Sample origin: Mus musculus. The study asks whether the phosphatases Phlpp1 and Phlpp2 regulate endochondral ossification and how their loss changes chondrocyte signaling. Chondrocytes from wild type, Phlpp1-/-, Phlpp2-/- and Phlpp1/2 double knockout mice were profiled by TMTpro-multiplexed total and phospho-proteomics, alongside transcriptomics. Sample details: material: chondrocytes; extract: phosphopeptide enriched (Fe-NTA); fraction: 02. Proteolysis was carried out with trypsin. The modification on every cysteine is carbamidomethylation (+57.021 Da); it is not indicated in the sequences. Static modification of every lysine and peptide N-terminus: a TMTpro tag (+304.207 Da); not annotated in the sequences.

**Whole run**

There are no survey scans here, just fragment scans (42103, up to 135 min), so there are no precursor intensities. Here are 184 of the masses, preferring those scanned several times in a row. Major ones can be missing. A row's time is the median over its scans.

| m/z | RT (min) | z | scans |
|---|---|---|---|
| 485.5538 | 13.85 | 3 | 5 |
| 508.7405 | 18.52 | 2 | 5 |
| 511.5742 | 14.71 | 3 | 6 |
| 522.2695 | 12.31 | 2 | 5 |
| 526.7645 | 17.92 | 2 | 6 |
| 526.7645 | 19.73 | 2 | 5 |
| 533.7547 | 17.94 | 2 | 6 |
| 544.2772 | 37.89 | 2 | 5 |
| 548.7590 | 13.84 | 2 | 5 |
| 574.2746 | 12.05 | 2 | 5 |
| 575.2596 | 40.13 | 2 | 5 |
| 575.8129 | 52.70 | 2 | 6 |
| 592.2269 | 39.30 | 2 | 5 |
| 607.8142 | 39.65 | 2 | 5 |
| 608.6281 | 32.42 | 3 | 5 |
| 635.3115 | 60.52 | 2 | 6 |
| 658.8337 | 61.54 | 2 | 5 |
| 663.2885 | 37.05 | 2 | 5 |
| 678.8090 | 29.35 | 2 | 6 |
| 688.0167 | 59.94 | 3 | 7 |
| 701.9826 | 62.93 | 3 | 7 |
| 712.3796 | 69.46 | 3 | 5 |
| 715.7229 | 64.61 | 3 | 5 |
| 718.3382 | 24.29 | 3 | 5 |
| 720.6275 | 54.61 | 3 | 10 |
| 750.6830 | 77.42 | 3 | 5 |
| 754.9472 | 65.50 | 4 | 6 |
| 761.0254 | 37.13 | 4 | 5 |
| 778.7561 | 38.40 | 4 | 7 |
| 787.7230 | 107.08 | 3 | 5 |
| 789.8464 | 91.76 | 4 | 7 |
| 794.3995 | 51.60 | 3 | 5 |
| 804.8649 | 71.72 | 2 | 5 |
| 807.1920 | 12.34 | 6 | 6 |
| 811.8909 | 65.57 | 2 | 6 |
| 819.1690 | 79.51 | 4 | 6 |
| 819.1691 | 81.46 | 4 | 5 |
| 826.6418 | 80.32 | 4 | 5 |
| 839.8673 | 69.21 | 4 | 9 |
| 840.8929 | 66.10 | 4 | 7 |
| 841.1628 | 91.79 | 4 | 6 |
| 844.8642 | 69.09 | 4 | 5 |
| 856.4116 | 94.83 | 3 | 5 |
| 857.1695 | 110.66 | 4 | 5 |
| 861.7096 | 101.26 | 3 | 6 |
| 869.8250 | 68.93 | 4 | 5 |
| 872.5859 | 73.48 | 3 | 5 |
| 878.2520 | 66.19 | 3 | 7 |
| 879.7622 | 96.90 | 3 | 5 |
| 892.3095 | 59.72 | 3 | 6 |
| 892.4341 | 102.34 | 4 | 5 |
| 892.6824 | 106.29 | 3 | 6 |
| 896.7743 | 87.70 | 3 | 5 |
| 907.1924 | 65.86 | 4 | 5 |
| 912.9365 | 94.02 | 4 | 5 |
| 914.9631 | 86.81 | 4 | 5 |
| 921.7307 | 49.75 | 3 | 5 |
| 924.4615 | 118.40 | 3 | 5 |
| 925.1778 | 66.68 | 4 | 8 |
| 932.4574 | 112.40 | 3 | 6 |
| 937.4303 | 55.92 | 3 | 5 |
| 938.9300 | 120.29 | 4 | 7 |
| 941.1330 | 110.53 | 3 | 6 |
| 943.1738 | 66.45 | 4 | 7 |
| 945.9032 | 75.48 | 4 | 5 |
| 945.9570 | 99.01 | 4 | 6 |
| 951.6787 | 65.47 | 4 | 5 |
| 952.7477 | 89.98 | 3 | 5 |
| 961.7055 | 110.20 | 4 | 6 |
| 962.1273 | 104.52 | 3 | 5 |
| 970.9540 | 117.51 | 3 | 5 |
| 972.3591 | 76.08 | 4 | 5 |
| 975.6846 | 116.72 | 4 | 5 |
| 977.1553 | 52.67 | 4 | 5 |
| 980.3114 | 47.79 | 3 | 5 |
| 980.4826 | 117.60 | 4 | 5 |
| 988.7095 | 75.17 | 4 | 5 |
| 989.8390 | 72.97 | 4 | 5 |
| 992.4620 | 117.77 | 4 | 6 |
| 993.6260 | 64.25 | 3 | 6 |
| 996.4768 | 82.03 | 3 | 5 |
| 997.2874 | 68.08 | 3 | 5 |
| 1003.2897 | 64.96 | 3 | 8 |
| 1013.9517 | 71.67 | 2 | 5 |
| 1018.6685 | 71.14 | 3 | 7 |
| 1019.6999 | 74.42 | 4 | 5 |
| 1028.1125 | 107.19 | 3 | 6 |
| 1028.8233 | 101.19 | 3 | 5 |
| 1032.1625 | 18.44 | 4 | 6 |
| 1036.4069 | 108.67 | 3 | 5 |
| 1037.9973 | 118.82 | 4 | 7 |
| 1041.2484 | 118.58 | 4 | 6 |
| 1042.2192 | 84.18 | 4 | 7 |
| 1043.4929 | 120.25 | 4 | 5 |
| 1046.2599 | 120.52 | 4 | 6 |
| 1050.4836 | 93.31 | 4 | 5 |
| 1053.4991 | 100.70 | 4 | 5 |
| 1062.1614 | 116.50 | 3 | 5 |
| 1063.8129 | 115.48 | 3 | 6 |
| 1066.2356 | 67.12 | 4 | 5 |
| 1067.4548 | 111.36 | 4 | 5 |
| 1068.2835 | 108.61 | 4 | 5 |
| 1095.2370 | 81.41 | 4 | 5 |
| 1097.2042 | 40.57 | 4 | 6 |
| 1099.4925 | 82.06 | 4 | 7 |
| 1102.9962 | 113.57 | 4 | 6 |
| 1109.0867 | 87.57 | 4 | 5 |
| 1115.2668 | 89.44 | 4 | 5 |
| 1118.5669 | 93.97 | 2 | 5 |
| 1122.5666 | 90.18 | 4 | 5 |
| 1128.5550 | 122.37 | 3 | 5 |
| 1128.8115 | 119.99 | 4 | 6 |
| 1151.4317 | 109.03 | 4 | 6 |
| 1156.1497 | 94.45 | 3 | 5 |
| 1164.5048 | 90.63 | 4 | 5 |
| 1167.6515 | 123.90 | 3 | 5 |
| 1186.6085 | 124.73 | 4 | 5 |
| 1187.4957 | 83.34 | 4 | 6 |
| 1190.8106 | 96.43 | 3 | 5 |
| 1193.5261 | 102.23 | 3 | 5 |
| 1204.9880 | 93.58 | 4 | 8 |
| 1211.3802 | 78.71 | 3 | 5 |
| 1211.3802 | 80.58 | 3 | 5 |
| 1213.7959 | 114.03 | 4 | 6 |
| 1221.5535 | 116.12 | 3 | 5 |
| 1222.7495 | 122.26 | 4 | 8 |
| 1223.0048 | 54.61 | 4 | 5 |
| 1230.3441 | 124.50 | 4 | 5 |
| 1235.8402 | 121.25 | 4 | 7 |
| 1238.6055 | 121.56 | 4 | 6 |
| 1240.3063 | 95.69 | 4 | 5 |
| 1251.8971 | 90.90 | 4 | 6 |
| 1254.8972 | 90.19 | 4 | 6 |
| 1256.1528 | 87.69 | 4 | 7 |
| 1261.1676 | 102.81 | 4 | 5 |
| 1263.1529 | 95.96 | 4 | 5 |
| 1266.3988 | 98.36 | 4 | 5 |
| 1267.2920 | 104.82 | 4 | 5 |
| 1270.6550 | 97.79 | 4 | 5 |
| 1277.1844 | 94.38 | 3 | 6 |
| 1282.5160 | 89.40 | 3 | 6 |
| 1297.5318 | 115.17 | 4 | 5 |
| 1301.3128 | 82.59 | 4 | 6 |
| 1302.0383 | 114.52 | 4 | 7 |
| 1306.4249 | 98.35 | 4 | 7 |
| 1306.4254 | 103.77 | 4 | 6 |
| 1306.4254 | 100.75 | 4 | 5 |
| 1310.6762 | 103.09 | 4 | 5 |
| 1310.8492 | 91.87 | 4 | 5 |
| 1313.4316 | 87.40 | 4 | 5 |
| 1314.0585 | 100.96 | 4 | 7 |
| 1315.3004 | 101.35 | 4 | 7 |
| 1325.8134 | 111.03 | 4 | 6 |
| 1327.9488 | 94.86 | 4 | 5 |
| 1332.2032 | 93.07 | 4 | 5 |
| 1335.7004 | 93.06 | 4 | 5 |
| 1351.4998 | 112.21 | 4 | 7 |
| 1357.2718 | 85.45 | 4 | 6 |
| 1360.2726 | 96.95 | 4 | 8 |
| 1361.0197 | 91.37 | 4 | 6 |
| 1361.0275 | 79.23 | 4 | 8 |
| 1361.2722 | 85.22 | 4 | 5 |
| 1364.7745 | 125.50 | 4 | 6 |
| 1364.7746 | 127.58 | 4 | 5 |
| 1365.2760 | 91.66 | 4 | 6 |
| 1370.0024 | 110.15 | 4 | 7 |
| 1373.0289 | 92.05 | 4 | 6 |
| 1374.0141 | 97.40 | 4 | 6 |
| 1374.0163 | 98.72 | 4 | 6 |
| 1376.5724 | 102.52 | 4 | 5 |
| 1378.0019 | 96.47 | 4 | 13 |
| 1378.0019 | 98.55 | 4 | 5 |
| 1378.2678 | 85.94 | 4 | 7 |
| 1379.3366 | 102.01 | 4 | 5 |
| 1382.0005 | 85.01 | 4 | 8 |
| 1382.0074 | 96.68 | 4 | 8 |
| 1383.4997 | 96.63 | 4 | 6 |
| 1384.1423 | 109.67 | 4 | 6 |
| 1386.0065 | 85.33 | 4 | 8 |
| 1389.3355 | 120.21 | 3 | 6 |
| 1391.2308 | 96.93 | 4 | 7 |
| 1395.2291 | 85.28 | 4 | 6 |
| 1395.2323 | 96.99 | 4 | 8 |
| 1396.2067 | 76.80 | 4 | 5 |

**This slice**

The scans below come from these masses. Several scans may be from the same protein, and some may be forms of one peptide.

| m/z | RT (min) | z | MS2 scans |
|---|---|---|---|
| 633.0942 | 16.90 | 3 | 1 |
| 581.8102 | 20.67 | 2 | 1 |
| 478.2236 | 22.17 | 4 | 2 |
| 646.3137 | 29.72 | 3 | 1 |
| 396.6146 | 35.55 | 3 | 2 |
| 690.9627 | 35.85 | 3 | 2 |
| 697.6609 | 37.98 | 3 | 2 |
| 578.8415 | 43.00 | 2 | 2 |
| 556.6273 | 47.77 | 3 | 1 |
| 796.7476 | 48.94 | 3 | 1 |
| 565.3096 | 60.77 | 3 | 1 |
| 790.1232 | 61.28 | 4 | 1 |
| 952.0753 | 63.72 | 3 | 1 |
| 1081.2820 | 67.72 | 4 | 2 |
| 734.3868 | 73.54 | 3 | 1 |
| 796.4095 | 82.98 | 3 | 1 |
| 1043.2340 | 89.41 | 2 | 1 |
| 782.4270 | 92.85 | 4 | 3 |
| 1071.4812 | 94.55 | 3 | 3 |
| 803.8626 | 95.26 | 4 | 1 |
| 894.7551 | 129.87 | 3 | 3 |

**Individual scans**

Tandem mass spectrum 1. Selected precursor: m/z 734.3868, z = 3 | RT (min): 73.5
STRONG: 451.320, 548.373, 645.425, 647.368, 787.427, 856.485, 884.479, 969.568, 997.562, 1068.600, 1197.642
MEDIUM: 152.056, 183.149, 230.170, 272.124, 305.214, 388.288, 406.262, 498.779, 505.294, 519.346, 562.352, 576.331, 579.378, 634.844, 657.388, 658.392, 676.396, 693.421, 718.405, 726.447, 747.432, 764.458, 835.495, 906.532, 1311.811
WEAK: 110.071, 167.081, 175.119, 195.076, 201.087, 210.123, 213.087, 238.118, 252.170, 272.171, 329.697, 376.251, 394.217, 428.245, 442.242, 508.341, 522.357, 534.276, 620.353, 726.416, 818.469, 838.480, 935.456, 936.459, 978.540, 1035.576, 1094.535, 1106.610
Best hit: AEAAAS(+79.97)PIAEAAANQK (confidence 0.99)
Protein: Coiled-coil domain-containing protein 8 homolog (Ccdc8, D3YZV8)
Fragment assignments: 884.479 [b7-H3PO4], 451.320 [y1], 787.427 [b6-H3PO4], 997.562 [b8-H3PO4], 1197.642 [b10-H3PO4], 647.368 [b4], 1068.600 [b9-H3PO4], 693.421 [y3], 764.458 [y4], 576.331 [b3], 305.214 [cleaved tag], 718.405 [b5], 579.378 [y2], 835.495 [y5], 505.294 [b2], 272.124 [internal-EAA], 747.432 [y4-NH3], 676.396 [y3-NH3], 562.352 [y2-NH3], 906.532 [y6], 201.087 [internal-EA], 376.251 [b1], 1035.576 [y7], 818.469 [y5-NH3], 1106.610 [y8]

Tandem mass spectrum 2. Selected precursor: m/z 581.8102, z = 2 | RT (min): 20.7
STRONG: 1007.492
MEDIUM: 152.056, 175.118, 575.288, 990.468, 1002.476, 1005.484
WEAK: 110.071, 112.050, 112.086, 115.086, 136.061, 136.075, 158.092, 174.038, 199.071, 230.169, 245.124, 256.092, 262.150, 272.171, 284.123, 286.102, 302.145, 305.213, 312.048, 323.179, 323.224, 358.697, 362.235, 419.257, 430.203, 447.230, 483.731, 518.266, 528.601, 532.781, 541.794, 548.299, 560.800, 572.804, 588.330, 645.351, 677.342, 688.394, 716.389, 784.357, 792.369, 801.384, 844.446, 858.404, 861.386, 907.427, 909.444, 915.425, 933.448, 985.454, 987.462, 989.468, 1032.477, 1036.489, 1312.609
Best hit: GPEGAQGSR (confidence 0.99)
Protein: Collagen alpha-1(II) chain (Col2a1, P28481)
Fragment assignments: 575.288 [y6], 175.118 [y1], 645.351 [b4], 362.235 [b1], 588.330 [b3], 801.384 [y8], 716.389 [b5], 844.446 [b6], 158.092 [y1-NH3], 305.213 [cleaved tag], 784.357 [y8-NH3], 302.145 [y3-NH3], 572.804 [parent-H2O++], 688.394 [a5], 447.230 [y4], 518.266 [y5], 262.150 [y2], 245.124 [y2-NH3], 430.203 [y4-NH3], 112.086 [imm. R-NH3]

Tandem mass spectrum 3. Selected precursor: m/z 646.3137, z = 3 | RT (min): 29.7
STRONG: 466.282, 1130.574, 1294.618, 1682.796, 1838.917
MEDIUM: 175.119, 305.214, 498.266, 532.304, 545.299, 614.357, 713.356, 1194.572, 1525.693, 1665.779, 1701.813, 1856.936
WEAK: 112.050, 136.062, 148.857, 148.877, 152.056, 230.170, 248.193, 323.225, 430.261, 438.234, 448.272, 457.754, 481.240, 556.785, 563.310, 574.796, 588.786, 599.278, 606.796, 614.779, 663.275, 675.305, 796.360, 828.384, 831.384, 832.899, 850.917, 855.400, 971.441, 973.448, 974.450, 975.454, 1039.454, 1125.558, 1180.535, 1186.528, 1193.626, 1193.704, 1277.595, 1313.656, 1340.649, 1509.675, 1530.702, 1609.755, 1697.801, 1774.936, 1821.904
Best hit: GDKGES(+79.97)GEQGER (confidence 0.60)
Protein: Collagen alpha-1(II) chain (Col2a1, P28481), if the peptide is right
Fragment assignments: 175.119 [y1], 305.214 [cleaved tag], 675.305 [y6]

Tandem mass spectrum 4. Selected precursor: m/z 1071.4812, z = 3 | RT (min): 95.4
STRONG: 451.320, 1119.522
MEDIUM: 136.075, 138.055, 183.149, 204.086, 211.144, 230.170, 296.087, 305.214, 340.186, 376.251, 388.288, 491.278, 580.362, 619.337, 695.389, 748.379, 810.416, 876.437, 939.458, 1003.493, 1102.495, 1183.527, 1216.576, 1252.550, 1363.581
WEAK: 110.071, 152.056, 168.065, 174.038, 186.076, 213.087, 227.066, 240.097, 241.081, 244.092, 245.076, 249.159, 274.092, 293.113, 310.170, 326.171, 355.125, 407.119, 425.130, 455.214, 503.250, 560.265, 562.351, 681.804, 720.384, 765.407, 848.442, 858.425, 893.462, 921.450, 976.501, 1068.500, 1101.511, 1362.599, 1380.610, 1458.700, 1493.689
Best hit: ADQEQQDPLEYLQS(+79.97)DEEDDEK (confidence 0.99)
Protein: Zinc finger protein 367 (Znf367, Q0VDT2)
Fragment assignments: 1119.522 [b7], 451.320 [y1], 748.379 [b4], 491.278 [b2], 876.437 [b5], 340.186 [internal-PLE], 580.362 [y2], 619.337 [b3], 810.416 [y4], 695.389 [y3], 183.149 [internal-PL-CO], 211.144 [internal-PL], 376.251 [b1], 305.214 [cleaved tag], 1252.550 [y8-H3PO4], 939.458 [y5], 1216.576 [b8], 1102.495 [b7-NH3], 136.075 [imm. Y], 1183.527 [y7], 1458.700 [b10], 1068.500 [y6], 1101.511 [b7-H2O], 503.250 [internal-PLEY], 562.351 [y2-H2O], 720.384 [a4], 848.442 [a5], 455.214 [internal-DPLE], 244.092 [internal-DQ], 1493.689 [y10-H3PO4], 213.087 [internal-DP], 245.076 [internal-DE], 858.425 [b5-H2O], 921.450 [y5-H2O], 227.066 [internal-DE-H2O], 326.171 [internal-DPL], 1380.610 [y9-H3PO4], 293.113 [internal-EY]

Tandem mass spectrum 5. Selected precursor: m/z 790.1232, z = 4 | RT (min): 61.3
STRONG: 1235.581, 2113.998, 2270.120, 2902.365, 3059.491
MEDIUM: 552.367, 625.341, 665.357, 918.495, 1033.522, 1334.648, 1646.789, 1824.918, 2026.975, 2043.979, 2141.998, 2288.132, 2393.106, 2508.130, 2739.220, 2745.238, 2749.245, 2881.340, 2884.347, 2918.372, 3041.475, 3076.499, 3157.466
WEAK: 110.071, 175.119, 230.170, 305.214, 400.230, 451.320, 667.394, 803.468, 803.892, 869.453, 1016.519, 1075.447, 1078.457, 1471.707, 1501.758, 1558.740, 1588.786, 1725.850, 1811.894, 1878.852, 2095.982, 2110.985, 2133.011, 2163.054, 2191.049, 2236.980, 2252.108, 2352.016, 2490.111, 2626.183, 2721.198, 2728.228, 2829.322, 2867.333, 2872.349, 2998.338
Best hit: LNRDDDSDVHSPRYS(+79.97)FSDDTK (confidence 0.98)
Protein: Sorbin and SH3 domain-containing protein 1 (Sorbs1, Q62417)
Fragment assignments: 1235.581 [b8], 1033.522 [b6], 2508.130 [b19-H3PO4], 3157.466 [parent], 2393.106 [b18-H3PO4], 918.495 [b5], 2043.979 [b15-H3PO4], 1824.918 [y13-H3PO4], 552.367 [y2], 2026.975 [y15-H3PO4], 1334.648 [b9], 1471.707 [b10], 451.320 [y1], 1016.519 [y6], 1558.740 [b11], 667.394 [y3], 1811.894 [b13], 803.468 [b4], 1725.850 [y12-H3PO4], 1501.758 [y10-H3PO4], 1588.786 [y11-H3PO4], 869.453 [y5], 305.214 [cleaved tag], 2191.049 [b16-H3PO4], 110.071 [imm. H]

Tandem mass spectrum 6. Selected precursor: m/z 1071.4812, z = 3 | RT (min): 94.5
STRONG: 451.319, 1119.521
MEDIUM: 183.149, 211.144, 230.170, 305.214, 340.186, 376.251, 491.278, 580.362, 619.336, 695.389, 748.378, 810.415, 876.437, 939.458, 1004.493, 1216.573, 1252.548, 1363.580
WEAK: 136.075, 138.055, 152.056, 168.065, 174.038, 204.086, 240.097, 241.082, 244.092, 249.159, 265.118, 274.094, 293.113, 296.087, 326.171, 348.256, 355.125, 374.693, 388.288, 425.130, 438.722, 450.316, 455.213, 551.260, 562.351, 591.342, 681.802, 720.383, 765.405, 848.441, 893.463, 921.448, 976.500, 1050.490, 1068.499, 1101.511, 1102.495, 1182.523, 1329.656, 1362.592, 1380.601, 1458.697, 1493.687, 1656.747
Same precursor as scan 4. Recurring here: that scan's b8, b10, y1, y2, y3, y4, y5 and y6.
Best hit: ADQEQQDPLEYLQS(+79.97)DEEDDEK (confidence 0.99)
Protein: Zinc finger protein 367 (Znf367, Q0VDT2)
Fragment assignments: 1119.521 [b7], 451.319 [y1], 1004.493 [b6], 748.378 [b4], 876.437 [b5], 340.186 [internal-PLE], 491.278 [b2], 619.336 [b3], 580.362 [y2], 695.389 [y3], 183.149 [internal-PL-CO], 810.415 [y4], 211.144 [internal-PL], 376.251 [b1], 1252.548 [y8-H3PO4], 305.214 [cleaved tag], 939.458 [y5], 1216.573 [b8], 136.075 [imm. Y], 1102.495 [b7-NH3], 1458.697 [b10], 1101.511 [b7-H2O], 244.092 [internal-DQ], 1493.687 [y10-H3PO4], 1068.499 [y6], 562.351 [y2-H2O], 1380.601 [y9-H3PO4], 1329.656 [b9], 848.441 [a5], 921.448 [y5-H2O], 1050.490 [y6-H2O], 455.213 [internal-DPLE], 348.256 [a1], 293.113 [internal-EY], 720.383 [a4], 976.500 [a6], 326.171 [internal-DPL], 265.118 [internal-EY-CO], 591.342 [a3], 1656.747 [y11-H3PO4]

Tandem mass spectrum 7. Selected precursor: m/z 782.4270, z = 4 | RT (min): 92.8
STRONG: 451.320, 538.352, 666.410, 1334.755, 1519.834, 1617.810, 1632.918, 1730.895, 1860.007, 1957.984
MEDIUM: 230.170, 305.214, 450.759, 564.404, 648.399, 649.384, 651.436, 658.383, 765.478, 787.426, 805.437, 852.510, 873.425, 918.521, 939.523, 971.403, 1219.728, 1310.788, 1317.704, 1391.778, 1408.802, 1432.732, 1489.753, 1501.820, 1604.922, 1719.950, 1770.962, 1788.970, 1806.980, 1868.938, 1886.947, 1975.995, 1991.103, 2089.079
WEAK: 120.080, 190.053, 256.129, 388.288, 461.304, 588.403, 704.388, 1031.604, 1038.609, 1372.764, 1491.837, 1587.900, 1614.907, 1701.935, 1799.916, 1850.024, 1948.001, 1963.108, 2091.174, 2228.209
Best hit: GVS(+79.97)QEKDGQISSAIVSSVQSK (confidence 0.99)
Protein: Splicing factor, suppressor of white-apricot homolog (Sfswap, Q3USH5)
Fragment assignments: 1519.834 [b9-H3PO4], 538.352 [y2], 1617.810 [b9], 666.410 [y3], 451.320 [y1], 1730.895 [b10], 1632.918 [b10-H3PO4], 1957.984 [b13-H2O], 1334.755 [b7-H3PO4], 1219.728 [b6-H3PO4], 787.426 [b5-H3PO4], 1991.103 [b14-H3PO4], 1391.778 [b8-H3PO4], 1975.995 [b13], 1432.732 [b7], 649.384 [y3-NH3], 648.399 [y3-H2O], 1719.950 [b11-H3PO4], 1317.704 [b6], 765.478 [y4], 1806.980 [b12-H3PO4], 2089.079 [b14], 658.383 [b4-H3PO4], 305.214 [cleaved tag], 1886.947 [b12-H2O], 805.437 [internal-QEKD], 1489.753 [b8], 852.510 [y5], 1799.916 [b11-H2O], 461.304 [b2], 1038.609 [y7], 1948.001 [a13]

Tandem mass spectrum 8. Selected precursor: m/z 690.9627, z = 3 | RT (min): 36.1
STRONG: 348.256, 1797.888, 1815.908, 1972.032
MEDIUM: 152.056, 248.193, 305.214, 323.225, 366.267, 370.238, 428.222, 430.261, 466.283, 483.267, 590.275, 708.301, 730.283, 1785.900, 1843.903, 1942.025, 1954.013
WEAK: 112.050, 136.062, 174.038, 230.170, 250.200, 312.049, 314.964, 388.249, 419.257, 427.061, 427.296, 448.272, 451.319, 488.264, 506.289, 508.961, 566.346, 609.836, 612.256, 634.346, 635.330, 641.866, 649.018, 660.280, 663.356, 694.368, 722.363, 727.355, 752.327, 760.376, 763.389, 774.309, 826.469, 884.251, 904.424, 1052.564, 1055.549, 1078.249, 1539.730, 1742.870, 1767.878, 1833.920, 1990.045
Best hit: not identified

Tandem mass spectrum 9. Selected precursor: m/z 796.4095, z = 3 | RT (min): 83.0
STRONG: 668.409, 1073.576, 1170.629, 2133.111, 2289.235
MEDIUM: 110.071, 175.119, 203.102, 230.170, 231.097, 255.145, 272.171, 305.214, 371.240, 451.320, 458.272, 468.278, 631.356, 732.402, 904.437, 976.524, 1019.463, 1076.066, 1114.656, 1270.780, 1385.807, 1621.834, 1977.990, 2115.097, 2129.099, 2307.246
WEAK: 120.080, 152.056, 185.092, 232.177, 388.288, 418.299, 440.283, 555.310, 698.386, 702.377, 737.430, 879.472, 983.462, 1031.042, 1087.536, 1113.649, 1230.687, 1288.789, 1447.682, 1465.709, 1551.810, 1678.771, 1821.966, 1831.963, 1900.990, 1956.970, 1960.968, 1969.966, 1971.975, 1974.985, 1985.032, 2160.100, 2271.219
Best hit: YSFSDDTKS(+79.97)PLSVPR (confidence 0.98)
Protein: Sorbin and SH3 domain-containing protein 1 (Sorbs1, Q62417)
Fragment assignments: 668.409 [y6], 272.171 [y2], 1621.834 [b9-H3PO4], 1019.463 [b6], 255.145 [y2-NH3], 305.214 [cleaved tag], 468.278 [b1], 371.240 [y3], 1270.780 [y9-H3PO4], 458.272 [y4], 904.437 [b5], 1385.807 [y10-H3PO4], 175.119 [y1], 737.430 [y7-H3PO4], 555.310 [b2], 440.283 [a1], 1821.966 [y14-H3PO4], 1831.963 [b11-H3PO4], 120.080 [imm. F], 702.377 [b3]

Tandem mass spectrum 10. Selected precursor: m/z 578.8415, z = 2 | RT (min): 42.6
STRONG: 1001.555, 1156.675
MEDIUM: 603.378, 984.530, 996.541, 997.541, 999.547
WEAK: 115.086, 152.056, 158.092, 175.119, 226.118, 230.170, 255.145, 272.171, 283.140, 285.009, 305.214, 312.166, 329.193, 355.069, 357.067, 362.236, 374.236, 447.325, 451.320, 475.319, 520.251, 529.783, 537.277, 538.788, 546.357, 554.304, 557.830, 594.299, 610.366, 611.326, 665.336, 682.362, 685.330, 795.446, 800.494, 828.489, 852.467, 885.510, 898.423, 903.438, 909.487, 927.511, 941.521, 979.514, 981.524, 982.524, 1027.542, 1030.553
Best hit: GIAGPQGPR (confidence 0.99)
Protein: Collagen alpha-1(II) chain (Col2a1, P28481)
Fragment assignments: 1156.675 [parent], 603.378 [b4], 312.166 [y3-NH3], 546.357 [b3], 255.145 [y2-NH3], 475.319 [b2], 682.362 [y7], 362.236 [b1], 828.489 [b6], 175.119 [y1], 594.299 [y6-NH3], 611.326 [y6], 537.277 [y5-NH3], 885.510 [b7], 305.214 [cleaved tag], 329.193 [y3], 447.325 [a2], 272.171 [y2], 795.446 [y8], 800.494 [a6], 554.304 [y5], 665.336 [y7-NH3], 158.092 [y1-NH3]

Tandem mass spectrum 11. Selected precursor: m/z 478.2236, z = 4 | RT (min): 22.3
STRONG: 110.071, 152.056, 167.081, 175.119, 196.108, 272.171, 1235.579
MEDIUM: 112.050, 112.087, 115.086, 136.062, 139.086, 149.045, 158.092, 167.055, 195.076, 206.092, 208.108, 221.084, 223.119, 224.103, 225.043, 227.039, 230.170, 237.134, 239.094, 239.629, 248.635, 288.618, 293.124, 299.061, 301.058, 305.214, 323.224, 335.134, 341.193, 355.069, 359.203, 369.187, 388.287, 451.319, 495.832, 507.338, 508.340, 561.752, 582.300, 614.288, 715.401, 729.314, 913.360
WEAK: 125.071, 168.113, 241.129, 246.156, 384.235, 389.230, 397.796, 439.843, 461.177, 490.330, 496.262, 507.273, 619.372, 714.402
Best hit: LNRDDDSDVHS(+79.97)PR (confidence 0.80); alternatively LNRDDDS(+79.97)DVHSPR (confidence 0.20)
Protein: Sorbin and SH3 domain-containing protein 1 (Sorbs1, Q62417)
Fragment assignments for the first candidate: 272.171 [y2], 110.071 [imm. H], 1235.579 [b8], 175.119 [y1], 305.214 [cleaved tag], 341.193 [y3-H3PO4], 239.629 [y4-H3PO4++], 112.087 [imm. R-NH3], 288.618 [y4++], 293.124 [y7+++], 158.092 [y1-NH3]

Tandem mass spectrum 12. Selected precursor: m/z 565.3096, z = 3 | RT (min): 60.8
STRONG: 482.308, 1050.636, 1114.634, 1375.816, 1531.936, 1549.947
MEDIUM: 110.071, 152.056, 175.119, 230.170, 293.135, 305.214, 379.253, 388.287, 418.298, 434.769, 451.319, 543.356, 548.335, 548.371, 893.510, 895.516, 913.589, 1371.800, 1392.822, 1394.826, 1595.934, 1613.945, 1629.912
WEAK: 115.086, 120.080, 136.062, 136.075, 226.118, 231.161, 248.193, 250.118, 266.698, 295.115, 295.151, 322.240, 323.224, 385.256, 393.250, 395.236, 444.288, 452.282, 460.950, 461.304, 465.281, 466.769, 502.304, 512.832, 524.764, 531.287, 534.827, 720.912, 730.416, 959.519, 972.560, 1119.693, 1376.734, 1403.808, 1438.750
Best hit: RVPQM(+15.99)VT(+79.97)PPLR (confidence 0.99)
Protein: Coiled-coil domain-containing protein 8 homolog (Ccdc8, D3YZV8)
Fragment assignments: 482.308 [y4], 1114.634 [b7-H3PO4], 175.119 [y1], 305.214 [cleaved tag], 543.356 [b2-NH3], 393.250 [b4++], 385.256 [y3], 466.769 [b5++], 465.281 [y4-NH3], 231.161 [b1++]

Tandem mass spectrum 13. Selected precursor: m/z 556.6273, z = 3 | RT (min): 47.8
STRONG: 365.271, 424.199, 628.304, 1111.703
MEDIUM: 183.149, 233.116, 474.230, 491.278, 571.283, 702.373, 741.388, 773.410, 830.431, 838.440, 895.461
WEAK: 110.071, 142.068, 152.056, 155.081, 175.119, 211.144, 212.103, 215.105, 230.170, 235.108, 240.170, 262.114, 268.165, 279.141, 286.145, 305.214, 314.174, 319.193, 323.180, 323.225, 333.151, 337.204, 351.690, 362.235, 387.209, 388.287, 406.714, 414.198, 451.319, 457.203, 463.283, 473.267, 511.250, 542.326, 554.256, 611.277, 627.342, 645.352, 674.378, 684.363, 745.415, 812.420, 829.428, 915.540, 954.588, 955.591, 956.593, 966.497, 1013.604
Best hit: GEPGGAGPIGPP(+15.99)GER (confidence 0.70)
Protein: Collagen alpha-1(II) chain (Col2a1, P28481), if the peptide is right
Fragment assignments: 628.304 [y6], 830.431 [b7], 571.283 [y5], 702.373 [b5], 491.278 [b2], 838.440 [y8], 183.149 [internal-PI-CO], 741.388 [y7], 773.410 [b6], 895.461 [y9], 474.230 [y4], 155.081 [internal-PG], 175.119 [y1], 305.214 [cleaved tag], 684.363 [b5-H2O], 745.415 [a6], 645.352 [b4], 463.283 [a2], 611.277 [y6-NH3], 286.145 [y5++], 554.256 [y5-NH3], 362.235 [b1], 473.267 [b2-H2O], 212.103 [internal-PGG], 627.342 [b4-H2O], 268.165 [internal-GPI], 211.144 [internal-PI], 457.203 [y4-NH3], 674.378 [a5], 812.420 [b7-H2O], 966.497 [y10]

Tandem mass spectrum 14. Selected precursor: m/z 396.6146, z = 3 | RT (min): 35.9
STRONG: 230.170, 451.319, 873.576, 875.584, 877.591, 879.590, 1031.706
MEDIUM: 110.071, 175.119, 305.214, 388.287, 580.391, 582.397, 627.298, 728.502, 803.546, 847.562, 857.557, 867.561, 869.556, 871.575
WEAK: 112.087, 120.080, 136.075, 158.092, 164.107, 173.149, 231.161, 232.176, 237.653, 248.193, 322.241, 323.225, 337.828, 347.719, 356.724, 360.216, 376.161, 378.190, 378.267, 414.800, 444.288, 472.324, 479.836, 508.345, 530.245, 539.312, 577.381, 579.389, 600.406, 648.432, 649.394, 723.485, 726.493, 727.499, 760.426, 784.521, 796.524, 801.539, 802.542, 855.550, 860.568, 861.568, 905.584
Best hit: unknown

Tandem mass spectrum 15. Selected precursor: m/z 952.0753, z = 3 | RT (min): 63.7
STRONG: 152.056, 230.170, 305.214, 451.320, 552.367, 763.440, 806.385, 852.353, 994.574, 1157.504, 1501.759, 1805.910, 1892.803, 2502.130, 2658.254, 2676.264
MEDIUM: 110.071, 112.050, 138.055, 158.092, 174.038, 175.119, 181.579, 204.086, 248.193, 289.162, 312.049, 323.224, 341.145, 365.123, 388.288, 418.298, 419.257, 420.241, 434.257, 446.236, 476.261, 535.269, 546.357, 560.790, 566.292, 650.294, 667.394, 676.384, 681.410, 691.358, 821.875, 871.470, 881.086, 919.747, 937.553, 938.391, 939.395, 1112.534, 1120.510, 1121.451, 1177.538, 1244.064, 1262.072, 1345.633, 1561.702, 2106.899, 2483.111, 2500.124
Compared with scan 5, the neutral mass is about 303.26 Da lighter. The peaks in common include scan 5's y1, y2 and y3.
Best hit: DDDSDVHS(+79.97)PRYSFS(+79.97)DDTK (confidence 0.50); alternatively DDDSDVHS(+79.97)PRYS(+79.97)FSDDTK (confidence 0.35)
Protein: Sorbin and SH3 domain-containing protein 1 (Sorbs1, Q62417)
Fragment assignments for the first candidate: 451.320 [y1], 852.353 [b5], 1501.759 [y10-H3PO4], 552.367 [y2], 305.214 [cleaved tag], 1157.504 [b8-H3PO4], 650.294 [b3], 420.241 [b1], 667.394 [y3], 535.269 [b2], 110.071 [imm. H]

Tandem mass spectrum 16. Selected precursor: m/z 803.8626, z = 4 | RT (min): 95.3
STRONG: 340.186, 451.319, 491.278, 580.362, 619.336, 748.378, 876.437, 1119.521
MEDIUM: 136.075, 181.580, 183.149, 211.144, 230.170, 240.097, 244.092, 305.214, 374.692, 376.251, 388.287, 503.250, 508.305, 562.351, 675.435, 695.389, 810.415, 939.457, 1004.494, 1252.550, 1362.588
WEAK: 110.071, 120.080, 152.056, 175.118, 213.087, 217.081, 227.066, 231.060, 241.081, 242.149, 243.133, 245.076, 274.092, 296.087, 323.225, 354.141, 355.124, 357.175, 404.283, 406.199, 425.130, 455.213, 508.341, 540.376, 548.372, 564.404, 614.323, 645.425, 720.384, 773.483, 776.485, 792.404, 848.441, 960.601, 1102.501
Same neutral mass as scan 4, in a different charge state and at about the same time. The peaks in common include scan 4's b4, b5, b7, y1, y2, y3, y4 and y5.
Best hit: ADQEQQDPLEYLQS(+79.97)DEEDDEK (confidence 0.98)
Protein: Zinc finger protein 367 (Znf367, Q0VDT2)
Fragment assignments: 451.319 [y1], 1119.521 [b7], 619.336 [b3], 748.378 [b4], 491.278 [b2], 580.362 [y2], 876.437 [b5], 340.186 [internal-PLE], 376.251 [b1], 695.389 [y3], 810.415 [y4], 562.351 [y2-H2O], 305.214 [cleaved tag], 503.250 [internal-PLEY], 1004.494 [b6], 183.149 [internal-PL-CO], 939.457 [y5], 211.144 [internal-PL], 1252.550 [y8-H3PO4], 244.092 [internal-DQ], 136.075 [imm. Y], 455.213 [internal-DPLE], 848.441 [a5], 245.076 [internal-DE], 1102.501 [b7-NH3], 720.384 [a4], 227.066 [internal-DE-H2O], 406.199 [internal-LEY], 792.404 [y4-H2O], 213.087 [internal-DP], 217.081 [internal-DE-CO], 243.133 [internal-LE], 242.149 [internal-LQ], 231.060 [internal-DD]

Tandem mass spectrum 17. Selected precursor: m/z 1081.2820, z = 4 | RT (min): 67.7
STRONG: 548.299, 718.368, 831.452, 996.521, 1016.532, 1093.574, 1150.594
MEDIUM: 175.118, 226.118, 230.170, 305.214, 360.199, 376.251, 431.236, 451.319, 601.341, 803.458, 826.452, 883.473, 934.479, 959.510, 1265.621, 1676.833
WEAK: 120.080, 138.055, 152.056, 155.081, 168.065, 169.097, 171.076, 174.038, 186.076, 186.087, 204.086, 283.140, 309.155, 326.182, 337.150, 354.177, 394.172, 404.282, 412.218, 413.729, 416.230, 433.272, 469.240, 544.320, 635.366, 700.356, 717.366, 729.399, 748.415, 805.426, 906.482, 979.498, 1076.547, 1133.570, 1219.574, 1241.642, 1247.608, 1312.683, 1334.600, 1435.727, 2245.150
Best hit: AGDP(+15.99)GLQGPAGAP(+15.99)GEKGEP(+15.99)GDDGP(+15.99)SGLDGPP(+15.99)GPQGLAGQR (confidence 0.70)
Protein: Collagen alpha-1(II) chain (Col2a1, P28481), if the peptide is right
Fragment assignments: 1150.594 [y12], 548.299 [b3], 718.368 [b5], 1093.574 [y11], 996.521 [y10], 1016.532 [b8], 831.452 [b6], 959.510 [b7], 1265.621 [y13], 803.458 [a6], 601.341 [y6], 883.473 [y9], 826.452 [y8], 360.199 [y3], 226.118 [internal-PQ], 376.251 [b1], 175.118 [y1], 431.236 [y4], 305.214 [cleaved tag], 748.415 [internal-EKGE], 1133.570 [y12-NH3], 433.272 [b2], 283.140 [internal-QGP], 155.081 [internal-GP], 1435.727 [y15], 1247.608 [y13-H2O], 354.177 [internal-QGPA], 169.097 [internal-PA], 413.729 [y8++], 544.320 [y5], 1076.547 [y11-NH3], 729.399 [y7], 412.218 [internal-P(+15.99)GLQ], 1241.642 [b11], 979.498 [y10-NH3], 700.356 [b5-H2O], 1312.683 [b12], 171.076 [internal-P(+15.99)G], 469.240 [internal-P(+15.99)GLQG], 186.087 [internal-QG]

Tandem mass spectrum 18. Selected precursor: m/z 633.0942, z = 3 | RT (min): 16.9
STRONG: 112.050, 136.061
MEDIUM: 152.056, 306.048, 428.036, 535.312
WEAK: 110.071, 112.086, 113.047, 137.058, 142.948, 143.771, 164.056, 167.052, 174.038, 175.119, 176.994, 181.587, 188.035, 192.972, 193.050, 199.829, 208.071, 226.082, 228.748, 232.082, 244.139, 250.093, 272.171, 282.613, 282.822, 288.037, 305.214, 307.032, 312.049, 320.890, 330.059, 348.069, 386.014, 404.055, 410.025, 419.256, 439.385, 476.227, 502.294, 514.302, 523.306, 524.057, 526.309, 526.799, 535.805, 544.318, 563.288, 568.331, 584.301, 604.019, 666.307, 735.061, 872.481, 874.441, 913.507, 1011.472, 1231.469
Best hit: unknown

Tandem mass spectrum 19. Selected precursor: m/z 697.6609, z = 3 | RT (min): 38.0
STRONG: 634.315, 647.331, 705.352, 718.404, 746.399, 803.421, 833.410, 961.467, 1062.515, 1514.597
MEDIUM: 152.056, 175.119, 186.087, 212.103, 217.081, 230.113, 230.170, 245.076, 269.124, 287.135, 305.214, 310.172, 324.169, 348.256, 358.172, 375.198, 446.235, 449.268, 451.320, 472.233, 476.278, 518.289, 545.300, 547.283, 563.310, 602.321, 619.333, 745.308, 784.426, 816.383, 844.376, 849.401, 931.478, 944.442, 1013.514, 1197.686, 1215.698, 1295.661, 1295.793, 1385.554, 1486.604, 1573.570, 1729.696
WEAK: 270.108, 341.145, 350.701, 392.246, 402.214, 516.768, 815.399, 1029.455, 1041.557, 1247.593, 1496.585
Best hit: SGS(+79.97)EVGQTQQASTAAER (confidence 0.99)
Protein: Coiled-coil domain-containing protein 8 homolog (Ccdc8, D3YZV8)
Fragment assignments: 647.331 [b4-H3PO4], 705.352 [y7], 833.410 [y8], 634.315 [y6], 746.399 [b5-H3PO4], 1062.515 [y10], 961.467 [y9], 803.421 [b6-H3PO4], 816.383 [y8-NH3], 931.478 [b7-H3PO4], 175.119 [y1], 844.376 [b5], 944.442 [y9-NH3], 547.283 [y5], 230.113 [internal-QT], 446.235 [y4], 186.087 [internal-GQ], 518.289 [b3-H3PO4], 375.198 [y3], 472.233 [y9-H2O++], 358.172 [y3-NH3], 287.135 [y2-NH3], 745.308 [b4], 212.103 [internal-QT-H2O], 449.268 [b2], 305.214 [cleaved tag], 815.399 [y8-H2O], 1029.455 [b7], 392.246 [b1], 1247.593 [y12]

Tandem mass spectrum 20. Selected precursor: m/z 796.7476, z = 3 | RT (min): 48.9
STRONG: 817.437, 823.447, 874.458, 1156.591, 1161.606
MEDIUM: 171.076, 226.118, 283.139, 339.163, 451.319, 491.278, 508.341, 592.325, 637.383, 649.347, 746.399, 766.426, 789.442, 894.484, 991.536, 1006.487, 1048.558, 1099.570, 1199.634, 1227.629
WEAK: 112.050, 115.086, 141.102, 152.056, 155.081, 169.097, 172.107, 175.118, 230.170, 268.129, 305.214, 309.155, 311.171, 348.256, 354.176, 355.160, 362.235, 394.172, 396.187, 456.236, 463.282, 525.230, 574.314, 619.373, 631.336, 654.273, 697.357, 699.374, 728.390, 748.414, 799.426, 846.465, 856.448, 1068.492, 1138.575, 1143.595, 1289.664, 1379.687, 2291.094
Best hit: GETGPAGPQGAP(+15.99)GPAGEEGK (confidence 0.90)
Protein: Collagen alpha-1(II) chain (Col2a1, P28481)
Fragment assignments: 1161.606 [y9], 874.458 [b7], 817.437 [b6], 1156.591 [b10], 823.447 [y5], 508.341 [y2], 991.536 [y7], 649.347 [b4], 637.383 [y3], 283.139 [internal-GPQ], 1227.629 [b11], 226.118 [internal-PQ], 1099.570 [b9], 789.442 [a6], 1048.558 [y8], 746.399 [b5], 339.163 [internal-AP(+15.99)GP], 592.325 [b3], 491.278 [b2], 766.426 [y4], 451.319 [y1], 894.484 [y6], 171.076 [internal-P(+15.99)G], 1199.634 [a11], 631.336 [b4-H2O], 525.230 [internal-P(+15.99)GPAGE], 268.129 [internal-P(+15.99)GP], 396.187 [internal-P(+15.99)GPAG], 856.448 [b7-H2O], 169.097 [internal-PA], 354.176 [internal-AGPQ], 1138.575 [b10-H2O], 846.465 [a7], 355.160 [internal-PAGE], 799.426 [b6-H2O], 155.081 [internal-GP], 305.214 [cleaved tag], 728.390 [b5-H2O], 141.102 [internal-PA-CO], 1143.595 [y9-H2O], 1379.687 [b13-H2O], 362.235 [b1], 619.373 [y3-H2O], 748.414 [y4-H2O], 1289.664 [y11], 574.314 [b3-H2O], 463.282 [a2]

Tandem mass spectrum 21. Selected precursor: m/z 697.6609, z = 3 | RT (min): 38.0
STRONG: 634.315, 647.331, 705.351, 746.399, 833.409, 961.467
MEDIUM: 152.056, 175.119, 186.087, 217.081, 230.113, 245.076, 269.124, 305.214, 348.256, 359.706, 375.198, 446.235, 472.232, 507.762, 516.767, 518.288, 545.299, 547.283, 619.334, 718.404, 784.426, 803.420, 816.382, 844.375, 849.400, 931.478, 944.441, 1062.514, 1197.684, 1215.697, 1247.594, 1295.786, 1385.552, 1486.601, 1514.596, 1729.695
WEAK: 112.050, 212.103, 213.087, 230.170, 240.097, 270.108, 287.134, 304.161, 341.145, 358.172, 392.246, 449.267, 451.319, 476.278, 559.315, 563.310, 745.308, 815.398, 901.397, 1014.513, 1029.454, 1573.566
Same precursor as scan 19 and at about the same time. The peaks in common include scan 19's y4, y5, y6, y7, y8, y9, y10 and y12.
Best hit: SGS(+79.97)EVGQTQQASTAAER (confidence 0.99)
Protein: Coiled-coil domain-containing protein 8 homolog (Ccdc8, D3YZV8)
Fragment assignments: 647.331 [b4-H3PO4], 705.351 [y7], 833.409 [y8], 634.315 [y6], 746.399 [b5-H3PO4], 961.467 [y9], 1062.514 [y10], 803.420 [b6-H3PO4], 931.478 [b7-H3PO4], 816.382 [y8-NH3], 175.119 [y1], 844.375 [b5], 944.441 [y9-NH3], 518.288 [b3-H3PO4], 547.283 [y5], 446.235 [y4], 186.087 [internal-GQ], 230.113 [internal-QT], 375.198 [y3], 472.232 [y9-H2O++], 305.214 [cleaved tag], 1247.594 [y12], 287.134 [y2-NH3], 212.103 [internal-QT-H2O], 449.267 [b2], 745.308 [b4], 815.398 [y8-H2O], 358.172 [y3-NH3], 392.246 [b1], 304.161 [y2], 901.397 [b6], 1029.454 [b7]

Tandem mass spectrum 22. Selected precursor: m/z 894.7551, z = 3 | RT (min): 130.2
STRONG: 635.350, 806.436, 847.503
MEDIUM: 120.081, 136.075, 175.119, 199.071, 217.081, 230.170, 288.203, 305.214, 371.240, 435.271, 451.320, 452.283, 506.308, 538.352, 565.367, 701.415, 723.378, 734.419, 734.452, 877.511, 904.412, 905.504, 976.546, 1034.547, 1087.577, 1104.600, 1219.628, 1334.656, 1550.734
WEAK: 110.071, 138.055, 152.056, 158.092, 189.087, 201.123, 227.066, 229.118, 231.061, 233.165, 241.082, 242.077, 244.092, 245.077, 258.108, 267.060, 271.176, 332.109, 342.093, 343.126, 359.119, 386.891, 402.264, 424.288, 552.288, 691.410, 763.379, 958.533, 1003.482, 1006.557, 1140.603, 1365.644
Best hit: FLGS(+79.97)DVESEDDQELVEAFLR (confidence 0.99)
Protein: Coiled-coil domain-containing protein 8 homolog (Ccdc8, D3YZV8)
Fragment assignments: 806.436 [b5-H3PO4], 635.350 [y5], 847.503 [y7], 1034.547 [b7-H3PO4], 734.419 [y6], 905.504 [b6-H3PO4], 452.283 [b1], 175.119 [y1], 976.546 [y8], 565.367 [b2], 506.308 [y4], 1104.600 [y9], 120.081 [imm. F], 1334.656 [y11], 1087.577 [y9-NH3], 435.271 [y3], 217.081 [internal-ES], 305.214 [cleaved tag], 1219.628 [y10], 1550.734 [y13], 904.412 [b5], 199.071 [internal-ES-H2O], 288.203 [y2], 229.118 [internal-VE], 691.410 [b4-H3PO4], 258.108 [internal-QE], 245.077 [internal-ED], 958.533 [y8-H2O], 424.288 [a1], 231.061 [internal-DD], 201.123 [internal-VE-CO], 244.092 [internal-DQ], 189.087 [internal-ES-CO], 271.176 [y2-NH3], 359.119 [internal-DDQ], 158.092 [y1-NH3], 1003.482 [b6], 332.109 [internal-SED], 1365.644 [b10-H3PO4], 227.066 [internal-ED-H2O]

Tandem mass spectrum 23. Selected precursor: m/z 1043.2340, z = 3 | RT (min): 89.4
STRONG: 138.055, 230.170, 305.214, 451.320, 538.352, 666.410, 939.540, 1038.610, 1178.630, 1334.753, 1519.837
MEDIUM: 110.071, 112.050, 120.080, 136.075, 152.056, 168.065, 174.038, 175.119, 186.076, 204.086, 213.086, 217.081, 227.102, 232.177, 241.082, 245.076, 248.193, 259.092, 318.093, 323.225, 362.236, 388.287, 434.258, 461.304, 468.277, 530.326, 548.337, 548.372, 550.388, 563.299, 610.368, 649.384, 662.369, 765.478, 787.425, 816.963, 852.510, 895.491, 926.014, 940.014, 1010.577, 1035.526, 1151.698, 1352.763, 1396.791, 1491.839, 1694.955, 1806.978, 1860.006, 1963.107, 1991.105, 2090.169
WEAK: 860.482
Best hit: GVS(+79.97)QEKDGQISSAIVSSVQSK selected as M+1 (confidence 0.99)
Protein: Splicing factor, suppressor of white-apricot homolog (Sfswap, Q3USH5)
Fragment assignments: 451.320 [y1], 1334.753 [b7-H3PO4], 939.540 [y6], 538.352 [y2], 305.214 [cleaved tag], 666.410 [y3], 1038.610 [y7], 1519.837 [b9-H3PO4], 610.368 [b6-H3PO4++], 362.236 [b1], 852.510 [y5], 1806.978 [b12-H3PO4], 787.425 [b5-H3PO4], 461.304 [b2], 2090.169 [b15-H3PO4], 1991.105 [b14-H3PO4], 1694.955 [y14], 530.326 [b3-H3PO4], 649.384 [y3-NH3], 1396.791 [y11], 765.478 [y4], 816.963 [b10-H3PO4++], 1151.698 [y8], 548.337 [internal-KD], 860.482 [b11-H3PO4++]

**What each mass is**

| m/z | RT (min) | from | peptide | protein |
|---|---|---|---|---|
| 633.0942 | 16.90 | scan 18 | unassigned | - |
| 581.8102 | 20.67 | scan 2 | GPEGAQGSR | Col2a1 |
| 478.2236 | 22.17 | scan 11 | LNRDDDSDVHS(+79.97)PR (site uncertain) | Sorbs1 |
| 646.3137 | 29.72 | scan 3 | GDKGES(+79.97)GEQGER (uncertain) | Col2a1, if the peptide is right |
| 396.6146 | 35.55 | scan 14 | unassigned | - |
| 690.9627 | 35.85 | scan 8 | unassigned | - |
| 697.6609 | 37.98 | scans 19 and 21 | SGS(+79.97)EVGQTQQASTAAER | Ccdc8 |
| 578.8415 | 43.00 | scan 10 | GIAGPQGPR | Col2a1 |
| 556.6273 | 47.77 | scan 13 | GEPGGAGPIGPP(+15.99)GER (uncertain) | Col2a1, if the peptide is right |
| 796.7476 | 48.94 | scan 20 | GETGPAGPQGAP(+15.99)GPAGEEGK | Col2a1 |
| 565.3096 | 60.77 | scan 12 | RVPQM(+15.99)VT(+79.97)PPLR | Ccdc8 |
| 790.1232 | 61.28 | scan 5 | LNRDDDSDVHSPRYS(+79.97)FSDDTK | Sorbs1 |
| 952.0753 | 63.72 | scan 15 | DDDSDVHS(+79.97)PRYSFS(+79.97)DDTK (site uncertain) | Sorbs1 |
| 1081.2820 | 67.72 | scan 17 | AGDP(+15.99)GLQGPAGAP(+15.99)GEKGEP(+15.99)GDDGP(+15.99)SGLDGPP(+15.99)GPQGLAGQR (uncertain) | Col2a1, if the peptide is right |
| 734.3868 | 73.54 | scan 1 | AEAAAS(+79.97)PIAEAAANQK | Ccdc8 |
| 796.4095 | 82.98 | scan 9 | YSFSDDTKS(+79.97)PLSVPR | Sorbs1 |
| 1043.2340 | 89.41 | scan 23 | GVS(+79.97)QEKDGQISSAIVSSVQSK selected as M+1 | Sfswap |
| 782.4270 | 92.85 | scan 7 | GVS(+79.97)QEKDGQISSAIVSSVQSK | Sfswap |
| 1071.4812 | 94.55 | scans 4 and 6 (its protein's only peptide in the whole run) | ADQEQQDPLEYLQS(+79.97)DEEDDEK | Znf367 (rests on one peptide) |
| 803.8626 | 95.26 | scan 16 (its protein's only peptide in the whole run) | ADQEQQDPLEYLQS(+79.97)DEEDDEK | Znf367 (rests on one peptide) |
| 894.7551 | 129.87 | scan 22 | FLGS(+79.97)DVESEDDQELVEAFLR | Ccdc8 |

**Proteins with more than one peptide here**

- Scans 1, 12, 19, 21 and 22: 4 peptides of Coiled-coil domain-containing protein 8 homolog (Ccdc8, D3YZV8). These scans cover residues 80-90, 139-158, 216-232 and 408-423 of its 685 residues.
- Scans 2, 10 and 20: 3 peptides of Collagen alpha-1(II) chain (Col2a1, P28481). These scans cover residues 384-392, 471-490 and 1107-1115 of its 1487 residues. Scans 3, 13 and 17 may belong here too.
- Scans 5, 9, 11 and 15: 4 peptides of Sorbin and SH3 domain-containing protein 1 (Sorbs1, Q62417). These scans cover residues 240-267 of its 1290 residues.